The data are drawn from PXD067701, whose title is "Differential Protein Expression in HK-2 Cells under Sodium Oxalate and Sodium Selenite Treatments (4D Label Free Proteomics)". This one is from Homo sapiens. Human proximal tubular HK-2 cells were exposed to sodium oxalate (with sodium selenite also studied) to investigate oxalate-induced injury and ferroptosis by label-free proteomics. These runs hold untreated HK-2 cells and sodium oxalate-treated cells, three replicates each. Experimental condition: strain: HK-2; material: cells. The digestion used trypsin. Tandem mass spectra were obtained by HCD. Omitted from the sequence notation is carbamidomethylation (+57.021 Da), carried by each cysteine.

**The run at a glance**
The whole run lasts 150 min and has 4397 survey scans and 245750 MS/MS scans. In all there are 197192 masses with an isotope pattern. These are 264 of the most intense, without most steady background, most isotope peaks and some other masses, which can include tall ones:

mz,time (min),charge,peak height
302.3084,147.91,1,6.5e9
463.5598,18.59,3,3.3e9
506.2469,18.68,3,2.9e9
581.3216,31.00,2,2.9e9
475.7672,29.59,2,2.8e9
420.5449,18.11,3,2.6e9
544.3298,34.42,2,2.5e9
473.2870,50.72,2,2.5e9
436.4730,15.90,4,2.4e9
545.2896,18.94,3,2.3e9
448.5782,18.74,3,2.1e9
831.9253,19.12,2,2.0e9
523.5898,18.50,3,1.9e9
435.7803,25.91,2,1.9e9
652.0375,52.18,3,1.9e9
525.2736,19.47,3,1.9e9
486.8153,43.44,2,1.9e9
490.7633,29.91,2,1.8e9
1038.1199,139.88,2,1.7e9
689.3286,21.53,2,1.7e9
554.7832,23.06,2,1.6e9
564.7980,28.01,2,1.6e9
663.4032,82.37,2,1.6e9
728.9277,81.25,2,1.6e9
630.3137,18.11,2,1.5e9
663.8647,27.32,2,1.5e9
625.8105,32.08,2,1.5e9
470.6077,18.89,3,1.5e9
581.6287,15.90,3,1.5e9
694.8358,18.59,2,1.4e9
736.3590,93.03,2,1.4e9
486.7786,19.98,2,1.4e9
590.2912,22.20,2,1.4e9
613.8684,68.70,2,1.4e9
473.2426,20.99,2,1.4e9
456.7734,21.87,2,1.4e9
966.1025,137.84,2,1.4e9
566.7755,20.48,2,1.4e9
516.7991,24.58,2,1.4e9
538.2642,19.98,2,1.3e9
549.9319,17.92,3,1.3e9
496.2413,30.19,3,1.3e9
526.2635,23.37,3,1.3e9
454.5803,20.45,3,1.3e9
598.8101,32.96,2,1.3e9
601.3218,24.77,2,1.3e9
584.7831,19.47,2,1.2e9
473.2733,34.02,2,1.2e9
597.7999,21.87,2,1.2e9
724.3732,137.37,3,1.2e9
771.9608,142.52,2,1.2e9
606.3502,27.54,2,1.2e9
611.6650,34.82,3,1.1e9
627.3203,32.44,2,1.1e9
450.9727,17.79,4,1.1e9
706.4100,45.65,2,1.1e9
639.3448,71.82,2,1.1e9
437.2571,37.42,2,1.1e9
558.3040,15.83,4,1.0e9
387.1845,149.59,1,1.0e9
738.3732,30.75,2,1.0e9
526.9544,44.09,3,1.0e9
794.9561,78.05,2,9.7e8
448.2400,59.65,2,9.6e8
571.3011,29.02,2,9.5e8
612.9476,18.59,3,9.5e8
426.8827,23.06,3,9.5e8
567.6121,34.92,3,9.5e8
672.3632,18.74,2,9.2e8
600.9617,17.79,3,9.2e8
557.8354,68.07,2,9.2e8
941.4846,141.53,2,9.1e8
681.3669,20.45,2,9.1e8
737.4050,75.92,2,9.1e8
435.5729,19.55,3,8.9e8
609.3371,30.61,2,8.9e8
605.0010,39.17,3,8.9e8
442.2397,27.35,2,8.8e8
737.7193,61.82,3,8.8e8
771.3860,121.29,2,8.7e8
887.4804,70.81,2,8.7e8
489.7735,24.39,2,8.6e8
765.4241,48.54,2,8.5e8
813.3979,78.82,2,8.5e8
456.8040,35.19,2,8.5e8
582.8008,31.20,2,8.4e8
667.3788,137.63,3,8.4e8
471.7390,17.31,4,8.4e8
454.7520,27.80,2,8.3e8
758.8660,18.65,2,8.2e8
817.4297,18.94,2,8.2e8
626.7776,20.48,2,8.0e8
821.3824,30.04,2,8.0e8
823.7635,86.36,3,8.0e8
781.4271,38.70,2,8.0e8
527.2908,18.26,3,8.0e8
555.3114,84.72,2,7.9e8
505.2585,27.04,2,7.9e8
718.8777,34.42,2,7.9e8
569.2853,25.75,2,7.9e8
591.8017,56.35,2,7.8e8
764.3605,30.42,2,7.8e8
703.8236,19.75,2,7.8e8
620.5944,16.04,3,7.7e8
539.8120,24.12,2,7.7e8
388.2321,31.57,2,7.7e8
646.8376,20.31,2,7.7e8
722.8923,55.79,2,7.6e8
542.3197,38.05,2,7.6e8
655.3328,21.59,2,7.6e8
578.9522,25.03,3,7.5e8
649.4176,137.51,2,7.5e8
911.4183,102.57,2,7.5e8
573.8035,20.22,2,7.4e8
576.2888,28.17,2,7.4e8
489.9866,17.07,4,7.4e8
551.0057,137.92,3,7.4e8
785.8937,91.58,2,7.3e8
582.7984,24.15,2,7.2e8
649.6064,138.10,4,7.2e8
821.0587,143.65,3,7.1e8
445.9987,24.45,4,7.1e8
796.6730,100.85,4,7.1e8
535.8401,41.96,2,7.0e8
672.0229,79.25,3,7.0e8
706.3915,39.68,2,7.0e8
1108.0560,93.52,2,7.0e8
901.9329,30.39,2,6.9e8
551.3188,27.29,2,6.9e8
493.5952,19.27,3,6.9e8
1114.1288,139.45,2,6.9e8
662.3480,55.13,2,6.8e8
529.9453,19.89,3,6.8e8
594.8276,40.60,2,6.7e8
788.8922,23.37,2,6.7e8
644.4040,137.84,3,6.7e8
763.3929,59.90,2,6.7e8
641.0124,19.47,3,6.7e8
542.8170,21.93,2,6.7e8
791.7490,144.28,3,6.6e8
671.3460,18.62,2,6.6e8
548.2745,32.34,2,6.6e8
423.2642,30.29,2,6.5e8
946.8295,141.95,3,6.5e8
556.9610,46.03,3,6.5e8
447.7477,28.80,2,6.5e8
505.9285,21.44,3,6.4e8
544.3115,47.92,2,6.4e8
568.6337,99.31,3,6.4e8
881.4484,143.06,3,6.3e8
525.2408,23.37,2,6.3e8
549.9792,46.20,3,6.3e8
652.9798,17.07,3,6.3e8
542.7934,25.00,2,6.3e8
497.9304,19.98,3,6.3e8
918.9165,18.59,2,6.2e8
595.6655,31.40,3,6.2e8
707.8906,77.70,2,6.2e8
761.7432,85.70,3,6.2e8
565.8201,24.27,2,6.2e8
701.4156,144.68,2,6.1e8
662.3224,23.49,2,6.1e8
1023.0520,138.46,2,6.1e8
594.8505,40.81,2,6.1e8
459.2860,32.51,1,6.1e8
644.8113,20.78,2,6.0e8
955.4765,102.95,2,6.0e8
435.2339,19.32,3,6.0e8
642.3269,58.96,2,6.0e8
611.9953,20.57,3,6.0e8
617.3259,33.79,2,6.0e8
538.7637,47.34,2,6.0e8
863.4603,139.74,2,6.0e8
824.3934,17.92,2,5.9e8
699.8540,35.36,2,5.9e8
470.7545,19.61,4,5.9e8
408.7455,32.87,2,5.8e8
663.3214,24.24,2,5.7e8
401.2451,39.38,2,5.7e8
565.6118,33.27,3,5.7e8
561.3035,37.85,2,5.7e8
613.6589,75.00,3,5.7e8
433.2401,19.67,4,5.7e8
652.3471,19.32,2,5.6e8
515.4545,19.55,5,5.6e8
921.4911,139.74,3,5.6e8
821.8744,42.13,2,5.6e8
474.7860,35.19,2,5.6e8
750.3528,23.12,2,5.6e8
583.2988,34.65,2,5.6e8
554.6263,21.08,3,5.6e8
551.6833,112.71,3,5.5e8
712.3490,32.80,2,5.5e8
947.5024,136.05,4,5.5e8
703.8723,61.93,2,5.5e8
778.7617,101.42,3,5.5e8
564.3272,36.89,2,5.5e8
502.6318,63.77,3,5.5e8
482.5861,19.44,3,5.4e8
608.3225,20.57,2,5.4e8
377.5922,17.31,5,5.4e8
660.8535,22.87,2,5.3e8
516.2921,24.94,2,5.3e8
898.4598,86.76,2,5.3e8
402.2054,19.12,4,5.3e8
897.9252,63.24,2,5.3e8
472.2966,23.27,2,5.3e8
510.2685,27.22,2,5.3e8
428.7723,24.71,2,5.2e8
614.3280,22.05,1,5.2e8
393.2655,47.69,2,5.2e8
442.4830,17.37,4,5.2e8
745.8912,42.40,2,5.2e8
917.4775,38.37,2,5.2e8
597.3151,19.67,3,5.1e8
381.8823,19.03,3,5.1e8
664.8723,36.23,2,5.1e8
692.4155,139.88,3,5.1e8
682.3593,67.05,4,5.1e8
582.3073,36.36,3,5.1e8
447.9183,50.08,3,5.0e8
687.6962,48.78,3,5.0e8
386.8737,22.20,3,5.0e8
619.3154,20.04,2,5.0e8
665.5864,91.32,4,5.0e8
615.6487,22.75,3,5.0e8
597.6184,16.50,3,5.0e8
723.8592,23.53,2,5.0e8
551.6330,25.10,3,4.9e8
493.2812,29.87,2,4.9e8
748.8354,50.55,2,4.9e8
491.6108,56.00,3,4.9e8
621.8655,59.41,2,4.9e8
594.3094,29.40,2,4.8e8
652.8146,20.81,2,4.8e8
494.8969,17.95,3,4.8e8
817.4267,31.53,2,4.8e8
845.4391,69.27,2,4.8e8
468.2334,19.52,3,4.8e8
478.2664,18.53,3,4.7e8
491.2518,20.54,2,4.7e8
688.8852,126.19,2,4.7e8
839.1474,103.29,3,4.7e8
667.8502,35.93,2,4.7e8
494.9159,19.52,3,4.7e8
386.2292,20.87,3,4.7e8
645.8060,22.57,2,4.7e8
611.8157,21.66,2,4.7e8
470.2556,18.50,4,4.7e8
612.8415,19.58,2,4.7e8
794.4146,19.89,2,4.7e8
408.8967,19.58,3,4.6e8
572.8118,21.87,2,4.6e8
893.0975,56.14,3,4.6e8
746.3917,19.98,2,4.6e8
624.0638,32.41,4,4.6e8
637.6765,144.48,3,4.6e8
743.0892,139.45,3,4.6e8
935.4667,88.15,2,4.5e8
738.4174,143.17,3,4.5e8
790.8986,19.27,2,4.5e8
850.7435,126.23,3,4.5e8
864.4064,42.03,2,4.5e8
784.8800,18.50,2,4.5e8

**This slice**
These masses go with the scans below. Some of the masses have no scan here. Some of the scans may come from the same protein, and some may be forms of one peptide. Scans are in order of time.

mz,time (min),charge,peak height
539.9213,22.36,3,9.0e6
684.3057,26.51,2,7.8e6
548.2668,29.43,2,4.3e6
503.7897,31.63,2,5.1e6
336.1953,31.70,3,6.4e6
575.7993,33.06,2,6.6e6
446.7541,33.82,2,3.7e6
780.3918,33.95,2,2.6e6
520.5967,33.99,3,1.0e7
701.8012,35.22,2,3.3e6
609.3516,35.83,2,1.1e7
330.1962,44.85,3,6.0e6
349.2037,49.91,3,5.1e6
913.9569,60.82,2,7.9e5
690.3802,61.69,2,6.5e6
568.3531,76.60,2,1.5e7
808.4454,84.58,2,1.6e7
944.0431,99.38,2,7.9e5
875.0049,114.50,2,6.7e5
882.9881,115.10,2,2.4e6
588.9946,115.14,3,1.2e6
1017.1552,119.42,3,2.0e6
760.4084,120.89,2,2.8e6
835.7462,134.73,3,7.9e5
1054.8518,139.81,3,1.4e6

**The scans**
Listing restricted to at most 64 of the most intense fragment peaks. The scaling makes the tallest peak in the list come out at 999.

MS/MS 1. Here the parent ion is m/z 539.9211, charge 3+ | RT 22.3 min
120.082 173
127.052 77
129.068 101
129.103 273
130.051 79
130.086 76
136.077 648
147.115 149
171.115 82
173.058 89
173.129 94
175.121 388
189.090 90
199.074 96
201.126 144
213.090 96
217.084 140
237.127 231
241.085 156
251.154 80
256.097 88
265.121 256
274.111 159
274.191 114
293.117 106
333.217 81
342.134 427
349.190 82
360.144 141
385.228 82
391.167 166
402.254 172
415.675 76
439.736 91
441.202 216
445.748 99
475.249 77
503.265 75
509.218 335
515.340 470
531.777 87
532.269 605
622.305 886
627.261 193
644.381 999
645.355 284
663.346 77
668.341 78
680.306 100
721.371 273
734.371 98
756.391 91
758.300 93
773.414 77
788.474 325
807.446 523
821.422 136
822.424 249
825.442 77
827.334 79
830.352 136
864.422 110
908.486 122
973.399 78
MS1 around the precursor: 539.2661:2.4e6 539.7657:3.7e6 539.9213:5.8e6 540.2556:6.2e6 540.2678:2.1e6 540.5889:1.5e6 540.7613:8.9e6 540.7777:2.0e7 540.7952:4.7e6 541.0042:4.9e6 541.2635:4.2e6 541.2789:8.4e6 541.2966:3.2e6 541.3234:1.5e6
Peaks accounted for: y1 +R 175.121, y3 +WN 475.249, y4 +G 532.269, y5 +I 645.355, y6 +Q 773.414, b2 +IH 251.154, b5 +ESC 627.261, b6 +M 758.300, b8 +SQ 973.399, y6-NH3 756.391, b7-H2O 827.334
Best match: IHESCMSQIGWNR
Confidence in the match: very strong

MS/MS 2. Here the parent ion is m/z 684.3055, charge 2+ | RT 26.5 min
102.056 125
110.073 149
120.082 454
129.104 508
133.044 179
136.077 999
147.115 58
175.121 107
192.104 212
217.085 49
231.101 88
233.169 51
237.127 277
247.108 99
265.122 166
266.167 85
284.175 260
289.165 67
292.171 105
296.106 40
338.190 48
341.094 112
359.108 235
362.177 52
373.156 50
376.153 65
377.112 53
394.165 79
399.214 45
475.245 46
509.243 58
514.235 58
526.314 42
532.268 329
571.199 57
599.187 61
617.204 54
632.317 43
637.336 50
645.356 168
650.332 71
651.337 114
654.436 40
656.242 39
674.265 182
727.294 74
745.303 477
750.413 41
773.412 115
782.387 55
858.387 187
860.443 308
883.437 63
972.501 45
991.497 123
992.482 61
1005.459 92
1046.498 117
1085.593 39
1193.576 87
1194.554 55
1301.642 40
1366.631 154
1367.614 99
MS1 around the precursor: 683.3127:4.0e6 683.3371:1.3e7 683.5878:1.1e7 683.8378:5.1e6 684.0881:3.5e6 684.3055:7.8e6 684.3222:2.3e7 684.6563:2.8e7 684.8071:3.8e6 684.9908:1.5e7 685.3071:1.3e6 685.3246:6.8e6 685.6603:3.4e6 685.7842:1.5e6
Against scan 1, the neutral mass is about 250.15 Da lighter. Recurring here: scan 1's y1, y3, y4, y5 and y6. Moved by the same mass: that scan's b5 to 377.112 (b3 here).
Peaks accounted for: y1 +R 175.121, y2 +N 289.165, y3 +W 475.245, y4 +G 532.268, y5 +I 645.356, y6 +Q 773.412, y7 +S 860.443, y8 +M 991.497, b2 +ES 217.085, b3 +C 377.112, b3-H2O 359.108, a1 102.056, immonium C(cam) 133.044
Best match: ESCMSQIGWNR
Confidence in the match: very strong

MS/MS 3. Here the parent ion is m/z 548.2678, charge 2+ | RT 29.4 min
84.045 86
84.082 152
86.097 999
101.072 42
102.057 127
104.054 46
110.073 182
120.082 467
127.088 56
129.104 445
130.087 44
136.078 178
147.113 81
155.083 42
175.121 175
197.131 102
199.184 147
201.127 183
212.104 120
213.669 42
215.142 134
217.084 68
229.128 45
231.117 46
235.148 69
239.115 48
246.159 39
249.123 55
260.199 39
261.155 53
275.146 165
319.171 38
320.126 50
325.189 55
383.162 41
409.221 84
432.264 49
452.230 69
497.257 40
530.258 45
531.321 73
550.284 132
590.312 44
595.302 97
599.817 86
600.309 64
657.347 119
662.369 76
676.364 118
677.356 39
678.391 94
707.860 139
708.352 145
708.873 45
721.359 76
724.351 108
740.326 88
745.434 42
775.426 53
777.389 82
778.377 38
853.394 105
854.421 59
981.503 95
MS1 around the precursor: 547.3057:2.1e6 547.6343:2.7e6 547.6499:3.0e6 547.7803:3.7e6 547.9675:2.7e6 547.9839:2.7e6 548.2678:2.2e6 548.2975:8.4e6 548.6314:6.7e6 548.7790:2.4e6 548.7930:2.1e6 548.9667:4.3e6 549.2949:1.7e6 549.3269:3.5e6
Peaks accounted for: y1 +R 175.121, y2 +A 246.159, y3 +Y 409.221, y4 +W 595.302, y5 +E 724.351, y6 +E 853.394, a1 102.057, a2 215.142, immonium E-H2O 84.045, immonium L/I 86.097, immonium Y 136.078
Best match: ELEEWYAR
Confidence in the match: strong

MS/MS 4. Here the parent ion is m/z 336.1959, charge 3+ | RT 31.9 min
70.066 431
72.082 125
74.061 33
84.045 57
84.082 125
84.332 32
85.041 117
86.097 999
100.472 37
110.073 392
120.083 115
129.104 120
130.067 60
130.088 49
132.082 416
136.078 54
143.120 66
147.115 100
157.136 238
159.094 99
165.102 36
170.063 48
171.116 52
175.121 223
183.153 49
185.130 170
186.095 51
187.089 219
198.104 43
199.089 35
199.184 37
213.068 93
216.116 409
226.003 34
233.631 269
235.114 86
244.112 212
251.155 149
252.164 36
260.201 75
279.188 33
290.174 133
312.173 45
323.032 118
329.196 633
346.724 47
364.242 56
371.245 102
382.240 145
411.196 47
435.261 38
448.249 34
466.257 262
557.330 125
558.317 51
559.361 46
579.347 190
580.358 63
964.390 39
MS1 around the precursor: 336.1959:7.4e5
Peaks accounted for: y1 +R 175.121, y3 +PG 329.196, y3++ 165.102, y4 +H 466.257, y4++ 233.631, y5 +L 579.347, y5++ 290.174, y6++ +L 346.724, y7++ +A 382.240, b2 +GW 244.112, y3-NH3 312.173, y4-H2O 448.249, a2 216.116, int AL-CO 157.136, int AL 185.130, int LH 251.155, immonium P 70.066, immonium L/I 86.097, immonium H 110.073, immonium W 159.094
Best match: GWALLHPGR
Confidence in the match: very strong

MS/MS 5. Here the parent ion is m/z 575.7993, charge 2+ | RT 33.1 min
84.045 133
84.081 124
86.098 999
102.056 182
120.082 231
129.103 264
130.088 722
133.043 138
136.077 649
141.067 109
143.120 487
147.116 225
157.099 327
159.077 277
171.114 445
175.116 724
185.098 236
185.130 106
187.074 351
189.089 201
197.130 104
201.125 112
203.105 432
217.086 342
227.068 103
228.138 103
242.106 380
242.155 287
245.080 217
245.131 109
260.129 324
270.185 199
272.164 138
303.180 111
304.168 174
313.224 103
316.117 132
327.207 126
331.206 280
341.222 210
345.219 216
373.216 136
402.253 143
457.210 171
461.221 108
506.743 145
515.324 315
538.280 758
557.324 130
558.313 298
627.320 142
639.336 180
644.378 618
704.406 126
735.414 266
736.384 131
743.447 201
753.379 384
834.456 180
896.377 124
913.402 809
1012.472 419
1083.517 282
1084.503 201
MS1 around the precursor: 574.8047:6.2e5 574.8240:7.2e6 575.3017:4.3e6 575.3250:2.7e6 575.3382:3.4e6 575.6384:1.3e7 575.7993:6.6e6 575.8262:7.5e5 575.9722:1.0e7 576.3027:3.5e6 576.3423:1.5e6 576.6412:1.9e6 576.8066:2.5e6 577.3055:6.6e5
Peaks accounted for: y1 +R 175.116, y2 +Q 303.180, y3 +V 402.253, y4 +L 515.324, y5 +E 644.378, y6 +V 743.447, b2 +ED 245.080, b2-H2O 227.068, a1 102.056, a2 217.086, int LVQ 341.222, immonium E-H2O 84.045, immonium L/I 86.098, immonium Y 136.077
Best match: EDYVELVQR
Confidence in the match: very strong

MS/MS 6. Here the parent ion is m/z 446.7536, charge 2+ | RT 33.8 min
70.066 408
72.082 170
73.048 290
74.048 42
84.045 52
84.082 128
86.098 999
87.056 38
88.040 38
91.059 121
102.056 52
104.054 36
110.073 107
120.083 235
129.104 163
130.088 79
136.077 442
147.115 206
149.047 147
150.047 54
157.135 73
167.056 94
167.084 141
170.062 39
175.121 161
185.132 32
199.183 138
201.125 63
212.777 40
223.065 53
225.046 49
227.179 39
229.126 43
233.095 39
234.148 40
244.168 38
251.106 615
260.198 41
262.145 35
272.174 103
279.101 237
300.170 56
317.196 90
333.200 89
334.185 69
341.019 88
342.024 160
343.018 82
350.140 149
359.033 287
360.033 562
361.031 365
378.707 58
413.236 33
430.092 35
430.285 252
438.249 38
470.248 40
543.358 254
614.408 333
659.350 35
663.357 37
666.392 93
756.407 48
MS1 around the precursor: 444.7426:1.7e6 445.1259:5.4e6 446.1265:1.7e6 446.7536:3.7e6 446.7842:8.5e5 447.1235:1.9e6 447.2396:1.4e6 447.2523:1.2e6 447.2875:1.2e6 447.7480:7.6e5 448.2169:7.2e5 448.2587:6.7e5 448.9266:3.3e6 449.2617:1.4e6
Peaks accounted for: none made
Best match: not identified

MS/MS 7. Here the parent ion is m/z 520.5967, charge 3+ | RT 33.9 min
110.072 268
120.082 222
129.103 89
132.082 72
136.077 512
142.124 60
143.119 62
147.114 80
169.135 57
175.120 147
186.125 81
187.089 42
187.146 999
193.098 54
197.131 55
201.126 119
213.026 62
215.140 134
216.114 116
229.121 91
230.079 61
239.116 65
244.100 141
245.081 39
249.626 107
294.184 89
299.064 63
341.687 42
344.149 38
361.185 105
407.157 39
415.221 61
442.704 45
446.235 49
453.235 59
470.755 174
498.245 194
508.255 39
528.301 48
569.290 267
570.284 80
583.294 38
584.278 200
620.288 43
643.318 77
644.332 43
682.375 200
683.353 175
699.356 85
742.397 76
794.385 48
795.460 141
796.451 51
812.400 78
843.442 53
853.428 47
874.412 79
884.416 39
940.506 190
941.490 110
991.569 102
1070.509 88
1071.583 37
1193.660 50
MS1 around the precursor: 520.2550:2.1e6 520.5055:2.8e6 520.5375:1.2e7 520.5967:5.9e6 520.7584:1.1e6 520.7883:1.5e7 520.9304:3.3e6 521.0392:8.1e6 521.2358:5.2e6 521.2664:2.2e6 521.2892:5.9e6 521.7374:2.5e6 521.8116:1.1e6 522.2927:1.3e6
Peaks accounted for: y1 +K 147.114, y3 +HM 415.221, y4 +I 528.301, y5 +D 643.318, y6 +V 742.397, y7 +T 843.442, y8 +P 940.506, y8++ 470.755, b4 407.157, y1-H2O 129.103, immonium H 110.072, immonium Y 136.077
Best match: GGYENVPTVDIHMK
Confidence in the match: very strong

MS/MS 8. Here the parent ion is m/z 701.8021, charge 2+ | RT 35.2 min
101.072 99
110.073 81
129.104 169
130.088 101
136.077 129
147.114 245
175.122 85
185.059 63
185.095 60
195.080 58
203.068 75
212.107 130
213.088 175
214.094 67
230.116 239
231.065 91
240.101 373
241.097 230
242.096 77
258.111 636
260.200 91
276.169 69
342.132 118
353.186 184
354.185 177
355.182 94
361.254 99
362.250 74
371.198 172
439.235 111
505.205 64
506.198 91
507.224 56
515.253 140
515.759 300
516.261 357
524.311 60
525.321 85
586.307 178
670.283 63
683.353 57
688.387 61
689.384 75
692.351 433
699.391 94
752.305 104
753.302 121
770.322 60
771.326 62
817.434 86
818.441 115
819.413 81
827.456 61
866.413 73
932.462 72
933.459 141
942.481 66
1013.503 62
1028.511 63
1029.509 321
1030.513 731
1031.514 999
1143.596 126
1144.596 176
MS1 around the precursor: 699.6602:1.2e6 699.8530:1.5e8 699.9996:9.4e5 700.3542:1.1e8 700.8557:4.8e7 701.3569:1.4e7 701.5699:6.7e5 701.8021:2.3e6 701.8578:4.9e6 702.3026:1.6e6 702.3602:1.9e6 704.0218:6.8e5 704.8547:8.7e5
Peaks accounted for: y1 +R 175.122, y2 +T 276.169, y3 +Y 439.235, y4 +F 586.307, y5 +L 699.391, y6 +Q 827.456, y7 +D 942.481, b2 +DD 231.065, a2 203.068, immonium Q 101.072, immonium Y 136.077
Best match: DDDDDQLFYTR
Confidence in the match: strong

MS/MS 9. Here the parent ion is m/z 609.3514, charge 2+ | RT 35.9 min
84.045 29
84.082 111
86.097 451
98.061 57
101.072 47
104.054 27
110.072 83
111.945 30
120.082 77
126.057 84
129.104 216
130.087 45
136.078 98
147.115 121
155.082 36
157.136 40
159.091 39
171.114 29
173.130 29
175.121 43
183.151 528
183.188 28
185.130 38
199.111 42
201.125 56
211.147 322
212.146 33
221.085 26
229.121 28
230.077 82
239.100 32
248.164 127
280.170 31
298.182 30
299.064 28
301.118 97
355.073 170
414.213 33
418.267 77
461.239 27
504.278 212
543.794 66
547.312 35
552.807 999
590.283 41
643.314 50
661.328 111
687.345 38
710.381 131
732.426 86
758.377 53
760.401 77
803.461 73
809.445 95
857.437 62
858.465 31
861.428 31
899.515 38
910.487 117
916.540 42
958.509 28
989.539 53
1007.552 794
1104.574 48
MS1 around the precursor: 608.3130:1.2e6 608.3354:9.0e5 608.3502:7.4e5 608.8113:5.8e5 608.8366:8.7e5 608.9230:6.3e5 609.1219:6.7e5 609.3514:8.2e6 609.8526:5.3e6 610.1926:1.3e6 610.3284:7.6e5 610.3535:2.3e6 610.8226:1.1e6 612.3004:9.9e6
Peaks accounted for: y1 +K 147.115, y2 +T 248.164, y4 +AV 418.267, y5 +E 547.312, y6 +Y 710.381, y7 +V 809.445, y8 +T 910.487, y9 +P 1007.552, y9++ 504.278, y10++ +P 552.807, b2 +LP 211.147, y1-H2O 129.104, y1-NH3 130.087, y9-H2O 989.539, y10-H2O++ 543.794, a2 183.151, int AV 171.114, int TV-CO 173.130, int PT 199.111, int TV 201.125, int PTV-H2O 280.170, int PTV 298.182, int PTVYEA 661.328, int PPTVYE 687.345, immonium E-H2O 84.045, immonium K-NH3 84.082, immonium L/I 86.097, immonium Y 136.078
Best match: LPPTVYEAVTK
Confidence in the match: very strong

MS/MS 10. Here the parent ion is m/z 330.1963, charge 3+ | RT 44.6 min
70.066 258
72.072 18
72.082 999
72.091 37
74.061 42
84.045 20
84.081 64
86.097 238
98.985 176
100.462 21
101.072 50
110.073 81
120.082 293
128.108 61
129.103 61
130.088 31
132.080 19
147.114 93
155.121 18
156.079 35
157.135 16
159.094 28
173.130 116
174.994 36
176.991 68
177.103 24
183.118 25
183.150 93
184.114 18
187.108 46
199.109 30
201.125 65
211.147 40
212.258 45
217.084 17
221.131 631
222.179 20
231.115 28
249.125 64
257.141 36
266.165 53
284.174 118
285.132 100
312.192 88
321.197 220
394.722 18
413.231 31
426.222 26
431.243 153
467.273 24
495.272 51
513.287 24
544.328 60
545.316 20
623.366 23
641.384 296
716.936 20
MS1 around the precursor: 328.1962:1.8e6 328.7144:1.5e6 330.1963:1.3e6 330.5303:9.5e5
Peaks accounted for: y1 +K 147.114, y1++ 74.061, y2 +H 284.174, y3 +F 431.243, y4 +I 544.328, y5 +P 641.384, y5++ 321.197, y6++ +F 394.722, b2 +VT 201.125, y1-H2O 129.103, y1-NH3 130.088, y2-H2O 266.165, y3-H2O 413.231, b2-H2O 183.118, a2 173.130, int PI-CO 183.150, int PI 211.147, int TF-CO 221.131, int TF-H2O 231.115, int TF 249.125, int PIFH 495.272, immonium P 70.066, immonium V 72.082, immonium K-NH3 84.081, immonium L/I 86.097, immonium H 110.073, immonium F 120.082
Best match: VTFPIFHK
Confidence in the match: very strong

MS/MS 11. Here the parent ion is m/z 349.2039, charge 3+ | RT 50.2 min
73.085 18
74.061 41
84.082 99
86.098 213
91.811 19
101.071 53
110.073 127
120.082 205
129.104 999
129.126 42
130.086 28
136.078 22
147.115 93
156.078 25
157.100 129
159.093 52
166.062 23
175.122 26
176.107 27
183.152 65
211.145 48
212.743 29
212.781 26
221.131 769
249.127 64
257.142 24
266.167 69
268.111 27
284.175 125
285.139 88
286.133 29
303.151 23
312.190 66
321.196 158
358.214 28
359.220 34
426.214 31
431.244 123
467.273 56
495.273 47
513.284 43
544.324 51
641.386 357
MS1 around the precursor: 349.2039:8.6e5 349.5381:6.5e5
Against scan 10, the neutral mass is about 57.02 Da heavier. Recurring here: scan 10's y1, y1++, y2, y3, y4, y5 and y5++.
Peaks accounted for: y1 +K 147.115, y1++ 74.061, y2 +H 284.175, y3 +F 431.244, y4 +I 544.324, y5 +P 641.386, y5++ 321.196, b2 +GV 157.100, y1-NH3 130.086, y2-H2O 266.167, a2 129.104, int PI-CO 183.152, int PI 211.145, int TF-CO 221.131, int TF 249.127, int FH-CO 257.142, int FH 285.139, int FPI 358.214, immonium K-NH3 84.082, immonium L/I 86.098, immonium H 110.073, immonium F 120.082
Best match: GVTFPIFHK
Confidence in the match: very strong

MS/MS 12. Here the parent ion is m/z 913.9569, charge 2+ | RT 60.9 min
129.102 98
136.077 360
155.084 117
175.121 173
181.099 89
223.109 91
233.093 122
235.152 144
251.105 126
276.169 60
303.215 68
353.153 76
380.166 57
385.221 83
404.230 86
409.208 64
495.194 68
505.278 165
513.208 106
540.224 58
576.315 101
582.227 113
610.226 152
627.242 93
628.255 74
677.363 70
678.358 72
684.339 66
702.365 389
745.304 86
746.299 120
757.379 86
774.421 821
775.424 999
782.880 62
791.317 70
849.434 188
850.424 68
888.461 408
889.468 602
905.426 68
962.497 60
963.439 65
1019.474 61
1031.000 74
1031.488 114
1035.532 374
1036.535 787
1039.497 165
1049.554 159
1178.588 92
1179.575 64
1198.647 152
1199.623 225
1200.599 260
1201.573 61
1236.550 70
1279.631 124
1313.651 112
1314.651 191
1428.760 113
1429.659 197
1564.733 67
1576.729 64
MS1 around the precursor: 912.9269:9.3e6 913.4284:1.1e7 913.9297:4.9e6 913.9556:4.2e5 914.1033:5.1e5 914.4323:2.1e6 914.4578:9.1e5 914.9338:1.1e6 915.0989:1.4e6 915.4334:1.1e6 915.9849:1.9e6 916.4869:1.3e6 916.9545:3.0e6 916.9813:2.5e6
Peaks accounted for: y3 +HTK 385.221, y6 +PGY 702.365, y7 +F 849.434, y8 +L 962.497, y9 +S 1049.554, y10 +E 1178.588, y11 +T 1279.631, y14 +GPM 1564.733, y14++ 782.880, y1-H2O 129.102, y6-H2O 684.339, precursor-NH3++ 905.426, immonium Y 136.077
Best match: YVGPMTESLFPGYHTK
Confidence in the match: very strong

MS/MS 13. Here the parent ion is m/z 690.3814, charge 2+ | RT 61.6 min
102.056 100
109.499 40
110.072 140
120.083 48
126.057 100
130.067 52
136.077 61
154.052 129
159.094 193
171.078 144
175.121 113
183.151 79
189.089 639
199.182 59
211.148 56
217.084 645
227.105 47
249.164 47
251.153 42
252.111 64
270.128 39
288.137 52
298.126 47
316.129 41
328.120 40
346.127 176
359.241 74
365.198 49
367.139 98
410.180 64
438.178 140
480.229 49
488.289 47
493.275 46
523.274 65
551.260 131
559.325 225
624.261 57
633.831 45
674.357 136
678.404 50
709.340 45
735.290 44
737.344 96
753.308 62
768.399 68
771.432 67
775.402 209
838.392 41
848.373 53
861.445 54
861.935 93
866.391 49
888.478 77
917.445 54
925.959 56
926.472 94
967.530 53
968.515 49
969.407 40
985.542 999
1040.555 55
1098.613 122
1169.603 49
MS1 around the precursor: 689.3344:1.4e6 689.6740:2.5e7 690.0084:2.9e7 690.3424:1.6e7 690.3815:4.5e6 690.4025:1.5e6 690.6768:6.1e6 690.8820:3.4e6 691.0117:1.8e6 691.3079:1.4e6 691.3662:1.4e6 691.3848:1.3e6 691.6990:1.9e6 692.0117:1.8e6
Peaks accounted for: y1 +R 175.121, y6 678.404, y9 +NTF 1040.555, y10 +E 1169.603, y11++ +P 633.831, b2 +LP 211.148, a2 183.151, immonium E 102.056, immonium F 120.083, immonium Y 136.077
Best match: LPENTFIVGYAR
Confidence in the match: weak

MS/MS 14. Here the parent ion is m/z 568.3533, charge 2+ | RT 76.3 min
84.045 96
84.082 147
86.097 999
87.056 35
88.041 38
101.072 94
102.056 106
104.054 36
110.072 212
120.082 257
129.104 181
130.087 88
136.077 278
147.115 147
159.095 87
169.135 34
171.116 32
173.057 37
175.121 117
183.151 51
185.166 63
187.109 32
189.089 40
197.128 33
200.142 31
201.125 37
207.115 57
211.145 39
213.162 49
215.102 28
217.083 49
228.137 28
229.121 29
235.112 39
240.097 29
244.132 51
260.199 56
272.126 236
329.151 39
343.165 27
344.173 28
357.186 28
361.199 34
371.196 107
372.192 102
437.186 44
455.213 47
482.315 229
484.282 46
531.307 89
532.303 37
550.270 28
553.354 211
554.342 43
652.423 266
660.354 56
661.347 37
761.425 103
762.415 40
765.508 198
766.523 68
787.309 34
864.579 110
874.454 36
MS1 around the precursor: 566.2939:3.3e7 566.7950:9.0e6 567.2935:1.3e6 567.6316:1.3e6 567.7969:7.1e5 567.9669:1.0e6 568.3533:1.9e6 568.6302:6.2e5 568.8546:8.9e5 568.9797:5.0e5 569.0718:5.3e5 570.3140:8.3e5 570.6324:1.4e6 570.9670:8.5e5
Peaks accounted for: y1 +R 175.121, y4 +PPL 482.315, y5 +A 553.354, y6 +V 652.423, y7 +L 765.508, y8 +V 864.579, b2 +DG 173.057, b3 +V 272.126, b4 +V 371.196, b5 +L 484.282, a1 88.041, a3 244.132, int VA 171.116, int PL-CO 183.151, int VL-CO 185.166, int PL 211.145, int VL 213.162, immonium L/I 86.097
Best match: DGVVLVAPPLR
Confidence in the match: very strong

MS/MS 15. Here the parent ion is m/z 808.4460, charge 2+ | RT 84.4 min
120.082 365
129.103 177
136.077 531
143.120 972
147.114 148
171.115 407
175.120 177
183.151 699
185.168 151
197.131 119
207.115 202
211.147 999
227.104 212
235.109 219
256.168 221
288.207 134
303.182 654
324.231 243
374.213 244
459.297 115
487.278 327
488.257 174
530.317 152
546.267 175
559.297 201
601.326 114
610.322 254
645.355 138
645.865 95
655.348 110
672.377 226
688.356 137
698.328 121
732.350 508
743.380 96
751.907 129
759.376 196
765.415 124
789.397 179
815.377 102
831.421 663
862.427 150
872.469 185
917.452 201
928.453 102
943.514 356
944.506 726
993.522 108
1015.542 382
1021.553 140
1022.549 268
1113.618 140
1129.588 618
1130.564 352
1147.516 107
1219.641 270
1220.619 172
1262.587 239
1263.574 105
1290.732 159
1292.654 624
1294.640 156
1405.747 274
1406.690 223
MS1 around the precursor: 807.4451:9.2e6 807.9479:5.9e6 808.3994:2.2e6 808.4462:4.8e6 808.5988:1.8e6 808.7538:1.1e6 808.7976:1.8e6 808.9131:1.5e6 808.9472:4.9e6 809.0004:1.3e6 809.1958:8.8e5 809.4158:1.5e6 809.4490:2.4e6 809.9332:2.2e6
Peaks accounted for: y1 +K 147.114, y11 1113.618, b7 688.356, b8 +A 759.376, y1-H2O 129.103, b2-NH3 211.147
Best match: VKM(ox)AGGQAAAALPTWK
Confidence in the match: very weak
Close rivals: PIKM(ox)EQTALSPEVR selected as M+1 (very weak)
More than one peptide fits the precursor and some of the fragments.

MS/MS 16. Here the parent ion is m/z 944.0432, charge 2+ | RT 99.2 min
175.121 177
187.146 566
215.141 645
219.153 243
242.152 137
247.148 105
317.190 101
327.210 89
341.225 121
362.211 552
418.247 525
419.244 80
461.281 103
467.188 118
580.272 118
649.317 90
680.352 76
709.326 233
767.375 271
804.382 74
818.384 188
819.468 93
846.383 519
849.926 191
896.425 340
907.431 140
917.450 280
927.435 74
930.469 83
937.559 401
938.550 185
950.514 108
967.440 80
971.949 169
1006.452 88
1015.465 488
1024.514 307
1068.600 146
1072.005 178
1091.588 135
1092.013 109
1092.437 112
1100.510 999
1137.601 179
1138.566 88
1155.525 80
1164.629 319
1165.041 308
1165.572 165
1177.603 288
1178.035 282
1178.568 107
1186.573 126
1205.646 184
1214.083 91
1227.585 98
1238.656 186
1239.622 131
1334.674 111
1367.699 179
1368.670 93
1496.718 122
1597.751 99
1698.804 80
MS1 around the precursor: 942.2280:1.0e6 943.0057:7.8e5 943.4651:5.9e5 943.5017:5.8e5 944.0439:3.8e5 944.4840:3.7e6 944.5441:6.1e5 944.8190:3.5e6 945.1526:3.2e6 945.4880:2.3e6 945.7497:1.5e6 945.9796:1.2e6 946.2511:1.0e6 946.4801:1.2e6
Peaks accounted for: y1 +R 175.121, y9 937.559, y10 +M 1068.600, y11 +H 1205.646, y12 +E 1334.674, b2 +LQ 242.152, b3 +V 341.225, b7 819.468, b8 +M 950.514
Best match: LQVVLEHMPVGPDAILR
Confidence in the match: strong

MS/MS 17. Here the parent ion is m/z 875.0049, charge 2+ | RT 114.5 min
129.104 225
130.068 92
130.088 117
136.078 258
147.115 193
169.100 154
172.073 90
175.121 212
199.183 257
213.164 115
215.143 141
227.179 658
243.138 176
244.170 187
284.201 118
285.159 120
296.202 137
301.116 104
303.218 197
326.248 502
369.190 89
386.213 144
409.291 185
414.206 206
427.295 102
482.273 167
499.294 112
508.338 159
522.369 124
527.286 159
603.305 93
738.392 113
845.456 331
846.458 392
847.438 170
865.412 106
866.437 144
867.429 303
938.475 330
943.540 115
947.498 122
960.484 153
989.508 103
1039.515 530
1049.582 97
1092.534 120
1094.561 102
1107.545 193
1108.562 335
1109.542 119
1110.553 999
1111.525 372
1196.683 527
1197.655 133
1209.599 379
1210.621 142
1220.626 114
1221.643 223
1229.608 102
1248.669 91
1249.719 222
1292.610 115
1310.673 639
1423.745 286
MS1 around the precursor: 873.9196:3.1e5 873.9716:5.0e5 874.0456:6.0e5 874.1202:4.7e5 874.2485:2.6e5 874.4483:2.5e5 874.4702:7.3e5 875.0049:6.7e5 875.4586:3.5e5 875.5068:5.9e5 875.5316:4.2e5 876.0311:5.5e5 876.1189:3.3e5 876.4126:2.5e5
Peaks accounted for: y1 +R 175.121, y6 738.392, y7 +E 867.429, y8 +A 938.475, y9 +T 1039.515, y10 +A 1110.553, y12 +TV 1310.673, y13 +I 1423.745, b2 +LL 227.179, b3 +V 326.248, y10-H2O 1092.534, b5-H2O 522.369, a2 199.183, int LV 213.164, int IT 215.143, int LVIT 427.295, immonium Y 136.078
Best match: LLVITVATAETEGYLR
Confidence in the match: very strong

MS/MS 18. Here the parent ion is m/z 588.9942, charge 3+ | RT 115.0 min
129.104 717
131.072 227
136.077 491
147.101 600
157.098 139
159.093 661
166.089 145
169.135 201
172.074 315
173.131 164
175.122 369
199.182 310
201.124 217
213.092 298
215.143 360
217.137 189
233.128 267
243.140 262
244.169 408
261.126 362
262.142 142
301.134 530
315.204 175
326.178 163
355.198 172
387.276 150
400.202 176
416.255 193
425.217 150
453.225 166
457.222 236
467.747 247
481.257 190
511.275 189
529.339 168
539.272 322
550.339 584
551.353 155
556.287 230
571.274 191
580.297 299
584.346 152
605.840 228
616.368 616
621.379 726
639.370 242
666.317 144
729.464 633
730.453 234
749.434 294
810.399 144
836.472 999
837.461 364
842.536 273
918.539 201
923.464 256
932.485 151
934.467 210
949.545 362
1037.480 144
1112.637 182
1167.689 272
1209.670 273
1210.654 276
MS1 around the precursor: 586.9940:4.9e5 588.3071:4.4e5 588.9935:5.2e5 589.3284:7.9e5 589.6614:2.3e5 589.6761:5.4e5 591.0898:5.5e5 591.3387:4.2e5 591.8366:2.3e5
Peaks accounted for: y1 +R 175.122, y3 +VI 387.276, y4 +Y 550.339, y5 +A 621.379, y6 +Q 749.434, y7 +S 836.472, y8 +I 949.545, y9 +Y 1112.637, y10 +P 1209.670, b2 +GV 157.098, b4 +WN 457.222, b5 +V 556.287, b5-NH3 539.272, a2 129.104, int VWN 400.202, immonium Y 136.077, immonium W 159.093
Best match: GVWNVPYISQAYVIR
Confidence in the match: very strong

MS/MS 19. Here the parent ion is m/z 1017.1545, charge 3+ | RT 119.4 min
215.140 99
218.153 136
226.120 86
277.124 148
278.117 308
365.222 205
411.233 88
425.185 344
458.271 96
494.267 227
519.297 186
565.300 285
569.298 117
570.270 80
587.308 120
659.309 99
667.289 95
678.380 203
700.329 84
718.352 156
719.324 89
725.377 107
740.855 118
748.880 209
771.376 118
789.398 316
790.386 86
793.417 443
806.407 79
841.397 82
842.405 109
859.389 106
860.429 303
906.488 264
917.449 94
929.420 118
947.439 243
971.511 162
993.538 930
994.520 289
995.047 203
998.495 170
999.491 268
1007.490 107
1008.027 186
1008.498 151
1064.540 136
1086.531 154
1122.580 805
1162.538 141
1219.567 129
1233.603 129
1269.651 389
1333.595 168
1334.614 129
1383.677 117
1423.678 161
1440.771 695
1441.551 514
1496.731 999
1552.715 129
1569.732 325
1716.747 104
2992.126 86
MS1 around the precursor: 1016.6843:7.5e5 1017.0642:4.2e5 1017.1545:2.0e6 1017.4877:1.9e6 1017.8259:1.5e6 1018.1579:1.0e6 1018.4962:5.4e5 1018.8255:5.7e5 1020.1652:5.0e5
Peaks accounted for: y2 +AK 218.153, y3 +F 365.222, y4 +E 494.267, y5 +A 565.300, y6 +L 678.380, y7 +D 793.417, y8 +L 906.488, y9 +S 993.538, y10 +E 1122.580, y11 +F 1269.651, y12 +N 1383.677, y14 +EG 1569.732, y18++ 1008.498, b4 458.271, b5 +E 587.308, b6 +M 718.352, b7 +A 789.398, b8 +A 860.429, b9 +S 947.439, b11 +SQ 1162.538, b12 +G 1219.567, b13 +N 1333.595, b14++ +F 740.855, y13-NH3 1423.678, y14-NH3 1552.715, y18-H2O++ 999.491, b2-H2O 226.120, b5-H2O 569.298, b5-NH3 570.270, b6-H2O 700.329, b7-H2O 771.376, b8-H2O 842.405, b25-NH3++ 1334.614, int LT 215.140
Best match: DKLTEMAASSQGNFEGNFESLDLAEFAK
Confidence in the match: very strong

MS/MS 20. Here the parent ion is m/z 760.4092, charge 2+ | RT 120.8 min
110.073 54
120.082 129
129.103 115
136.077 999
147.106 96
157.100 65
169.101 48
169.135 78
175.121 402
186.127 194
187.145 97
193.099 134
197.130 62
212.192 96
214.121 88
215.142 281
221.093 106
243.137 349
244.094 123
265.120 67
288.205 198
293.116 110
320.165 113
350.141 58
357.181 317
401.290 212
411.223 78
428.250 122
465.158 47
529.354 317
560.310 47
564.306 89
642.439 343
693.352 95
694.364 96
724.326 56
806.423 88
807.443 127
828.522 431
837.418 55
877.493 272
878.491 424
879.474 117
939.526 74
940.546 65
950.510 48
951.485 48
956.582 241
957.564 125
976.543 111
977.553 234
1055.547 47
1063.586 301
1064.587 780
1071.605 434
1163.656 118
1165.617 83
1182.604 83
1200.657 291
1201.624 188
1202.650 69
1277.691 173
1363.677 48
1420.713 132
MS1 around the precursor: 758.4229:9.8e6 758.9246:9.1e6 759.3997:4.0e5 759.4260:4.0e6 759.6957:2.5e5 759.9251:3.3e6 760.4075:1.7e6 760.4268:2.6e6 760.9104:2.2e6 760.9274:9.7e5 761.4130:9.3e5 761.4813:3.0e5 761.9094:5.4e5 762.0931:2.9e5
Peaks accounted for: y1 +R 175.121, y2 +L 288.205, y3 +L 401.290, y4 +Q 529.354, y5 +L 642.439, y6 +W 828.522, y7 +Q 956.582, y8 +D 1071.605, y9 +E 1200.657, b2 +VG 157.100, b3 +Y 320.165, a2 129.103, int GY-CO 193.099, int GY 221.093, int YE-CO 265.120, int YE 293.116, int GYE 350.141, immonium Y 136.077
Best match: VGYEDQWLQLLR
Confidence in the match: very strong

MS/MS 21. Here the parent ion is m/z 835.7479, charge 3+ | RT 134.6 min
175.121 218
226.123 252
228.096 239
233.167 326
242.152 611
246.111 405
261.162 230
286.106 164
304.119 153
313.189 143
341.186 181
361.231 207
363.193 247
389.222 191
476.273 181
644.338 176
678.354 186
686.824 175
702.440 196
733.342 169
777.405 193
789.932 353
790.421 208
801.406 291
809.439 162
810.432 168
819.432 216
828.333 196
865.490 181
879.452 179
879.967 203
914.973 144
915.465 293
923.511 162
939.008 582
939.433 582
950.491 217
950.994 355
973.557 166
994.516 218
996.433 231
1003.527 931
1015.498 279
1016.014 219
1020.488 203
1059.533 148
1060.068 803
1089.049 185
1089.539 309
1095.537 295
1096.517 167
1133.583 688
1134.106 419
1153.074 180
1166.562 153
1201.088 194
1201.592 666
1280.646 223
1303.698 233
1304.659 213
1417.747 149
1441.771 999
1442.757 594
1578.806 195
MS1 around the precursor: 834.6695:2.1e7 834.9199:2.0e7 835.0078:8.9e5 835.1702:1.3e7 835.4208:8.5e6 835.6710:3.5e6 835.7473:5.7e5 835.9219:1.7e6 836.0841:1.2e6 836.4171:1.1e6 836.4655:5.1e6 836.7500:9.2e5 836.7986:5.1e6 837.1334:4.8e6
Peaks accounted for: none made
Best match: unidentified

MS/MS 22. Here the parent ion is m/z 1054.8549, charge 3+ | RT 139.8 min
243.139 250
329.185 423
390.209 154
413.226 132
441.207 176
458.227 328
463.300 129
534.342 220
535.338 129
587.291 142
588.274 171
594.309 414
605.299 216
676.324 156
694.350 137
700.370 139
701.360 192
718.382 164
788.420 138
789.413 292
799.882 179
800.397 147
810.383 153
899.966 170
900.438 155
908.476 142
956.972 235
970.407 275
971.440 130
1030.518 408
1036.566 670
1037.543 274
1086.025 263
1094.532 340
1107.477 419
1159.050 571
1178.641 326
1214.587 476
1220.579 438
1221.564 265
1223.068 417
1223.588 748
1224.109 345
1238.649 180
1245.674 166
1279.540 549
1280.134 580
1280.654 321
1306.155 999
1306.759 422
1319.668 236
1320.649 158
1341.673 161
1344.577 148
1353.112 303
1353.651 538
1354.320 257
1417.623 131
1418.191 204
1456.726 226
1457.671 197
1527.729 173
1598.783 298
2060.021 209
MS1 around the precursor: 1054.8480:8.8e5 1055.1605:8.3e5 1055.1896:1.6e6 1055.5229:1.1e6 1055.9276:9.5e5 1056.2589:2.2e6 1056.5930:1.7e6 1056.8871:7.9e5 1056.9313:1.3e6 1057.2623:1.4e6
Peaks accounted for: y6 594.309, y8 +TD 810.383, y9 +C 970.407, y10 +H 1107.477, y11 +L 1220.579, y14 +AHV 1527.729, y15 +A 1598.783, y15++ 799.882, y18++ +NSI 956.972, y19 +F 2060.021, y19++ 1030.518, y20++ +Q 1094.532, y21++ +E 1159.050, y22++ +Q 1223.068, b3 +TNL 329.185, b4 +E 458.227, b5 +F 605.299, b6 +L 718.382, y20-NH3++ 1086.025, y22-NH3++ 1214.587, b4-NH3 441.207, b5-H2O 587.291, b5-NH3 588.274, b6-H2O 700.370, b6-NH3 701.360, int LEF 390.209
Best match: TNLEFLQEQFNSIAAHVLHCTDSGFGAR
Confidence in the match: strong

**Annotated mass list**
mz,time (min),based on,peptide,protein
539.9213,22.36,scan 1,IHESCMSQIGWNR,G6PD
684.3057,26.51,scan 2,ESCMSQIGWNR,G6PD
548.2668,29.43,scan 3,ELEEWYAR,CLTA
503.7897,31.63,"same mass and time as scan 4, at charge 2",GWALLHPGR,PLOD3
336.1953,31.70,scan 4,GWALLHPGR,PLOD3
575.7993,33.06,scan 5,EDYVELVQR,PLOD3
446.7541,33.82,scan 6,unknown,-
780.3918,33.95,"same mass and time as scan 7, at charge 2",GGYENVPTVDIHMK,PLOD3
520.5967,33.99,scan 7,GGYENVPTVDIHMK,PLOD3
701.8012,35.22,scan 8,DDDDDQLFYTR,PLOD3
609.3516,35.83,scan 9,LPPTVYEAVTK,G6PD
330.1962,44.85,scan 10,VTFPIFHK,GPX8
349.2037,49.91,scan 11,GVTFPIFHK,GPX8
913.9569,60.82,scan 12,YVGPMTESLFPGYHTK,PLOD3
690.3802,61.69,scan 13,LPENTFIVGYAR (uncertain),"G6PD, if the peptide is right"
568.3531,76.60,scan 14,DGVVLVAPPLR,LSM3
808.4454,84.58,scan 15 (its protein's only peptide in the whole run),VKM(ox)AGGQAAAALPTWK (only a guess),"CNNM2, if the peptide is right (rests on one peptide)"
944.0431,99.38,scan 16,LQVVLEHMPVGPDAILR,BAG6
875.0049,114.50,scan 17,LLVITVATAETEGYLR,PLOD3
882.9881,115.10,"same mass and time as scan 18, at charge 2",GVWNVPYISQAYVIR,PLOD3
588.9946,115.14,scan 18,GVWNVPYISQAYVIR,PLOD3
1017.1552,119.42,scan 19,DKLTEMAASSQGNFEGNFESLDLAEFAK,FUNDC2
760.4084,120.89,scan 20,VGYEDQWLQLLR,PLOD3
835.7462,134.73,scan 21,unknown,-
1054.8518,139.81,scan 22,TNLEFLQEQFNSIAAHVLHCTDSGFGAR,BAG6

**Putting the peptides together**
- Scans 1, 2 and 9: 3 peptides of Glucose-6-phosphate 1-dehydrogenase (G6PD, P11413). These scans cover residues 142-152 and 154-166 of its 515 residues. Scan 13 may belong here too.
- Scans 4, 5, 7, 8, 12, 17, 18 and 20: 8 peptides of Multifunctional procollagen lysine hydroxylase and glycosyltransferase LH3 (PLOD3, O60568). These scans cover residues 39-54, 187-197, 442-450, 454-468, 602-615, 617-628, 630-645 and 706-714 of its 738 residues.
- Scans 10 and 11: 2 peptides of Probable glutathione peroxidase 8 (GPX8, Q8TED1). These scans cover residues 131-139 of its 209 residues.
- Scans 16 and 22: 2 peptides of Large proline-rich protein BAG6 (BAG6, P46379). These scans cover residues 837-864 and 922-938 of its 1132 residues.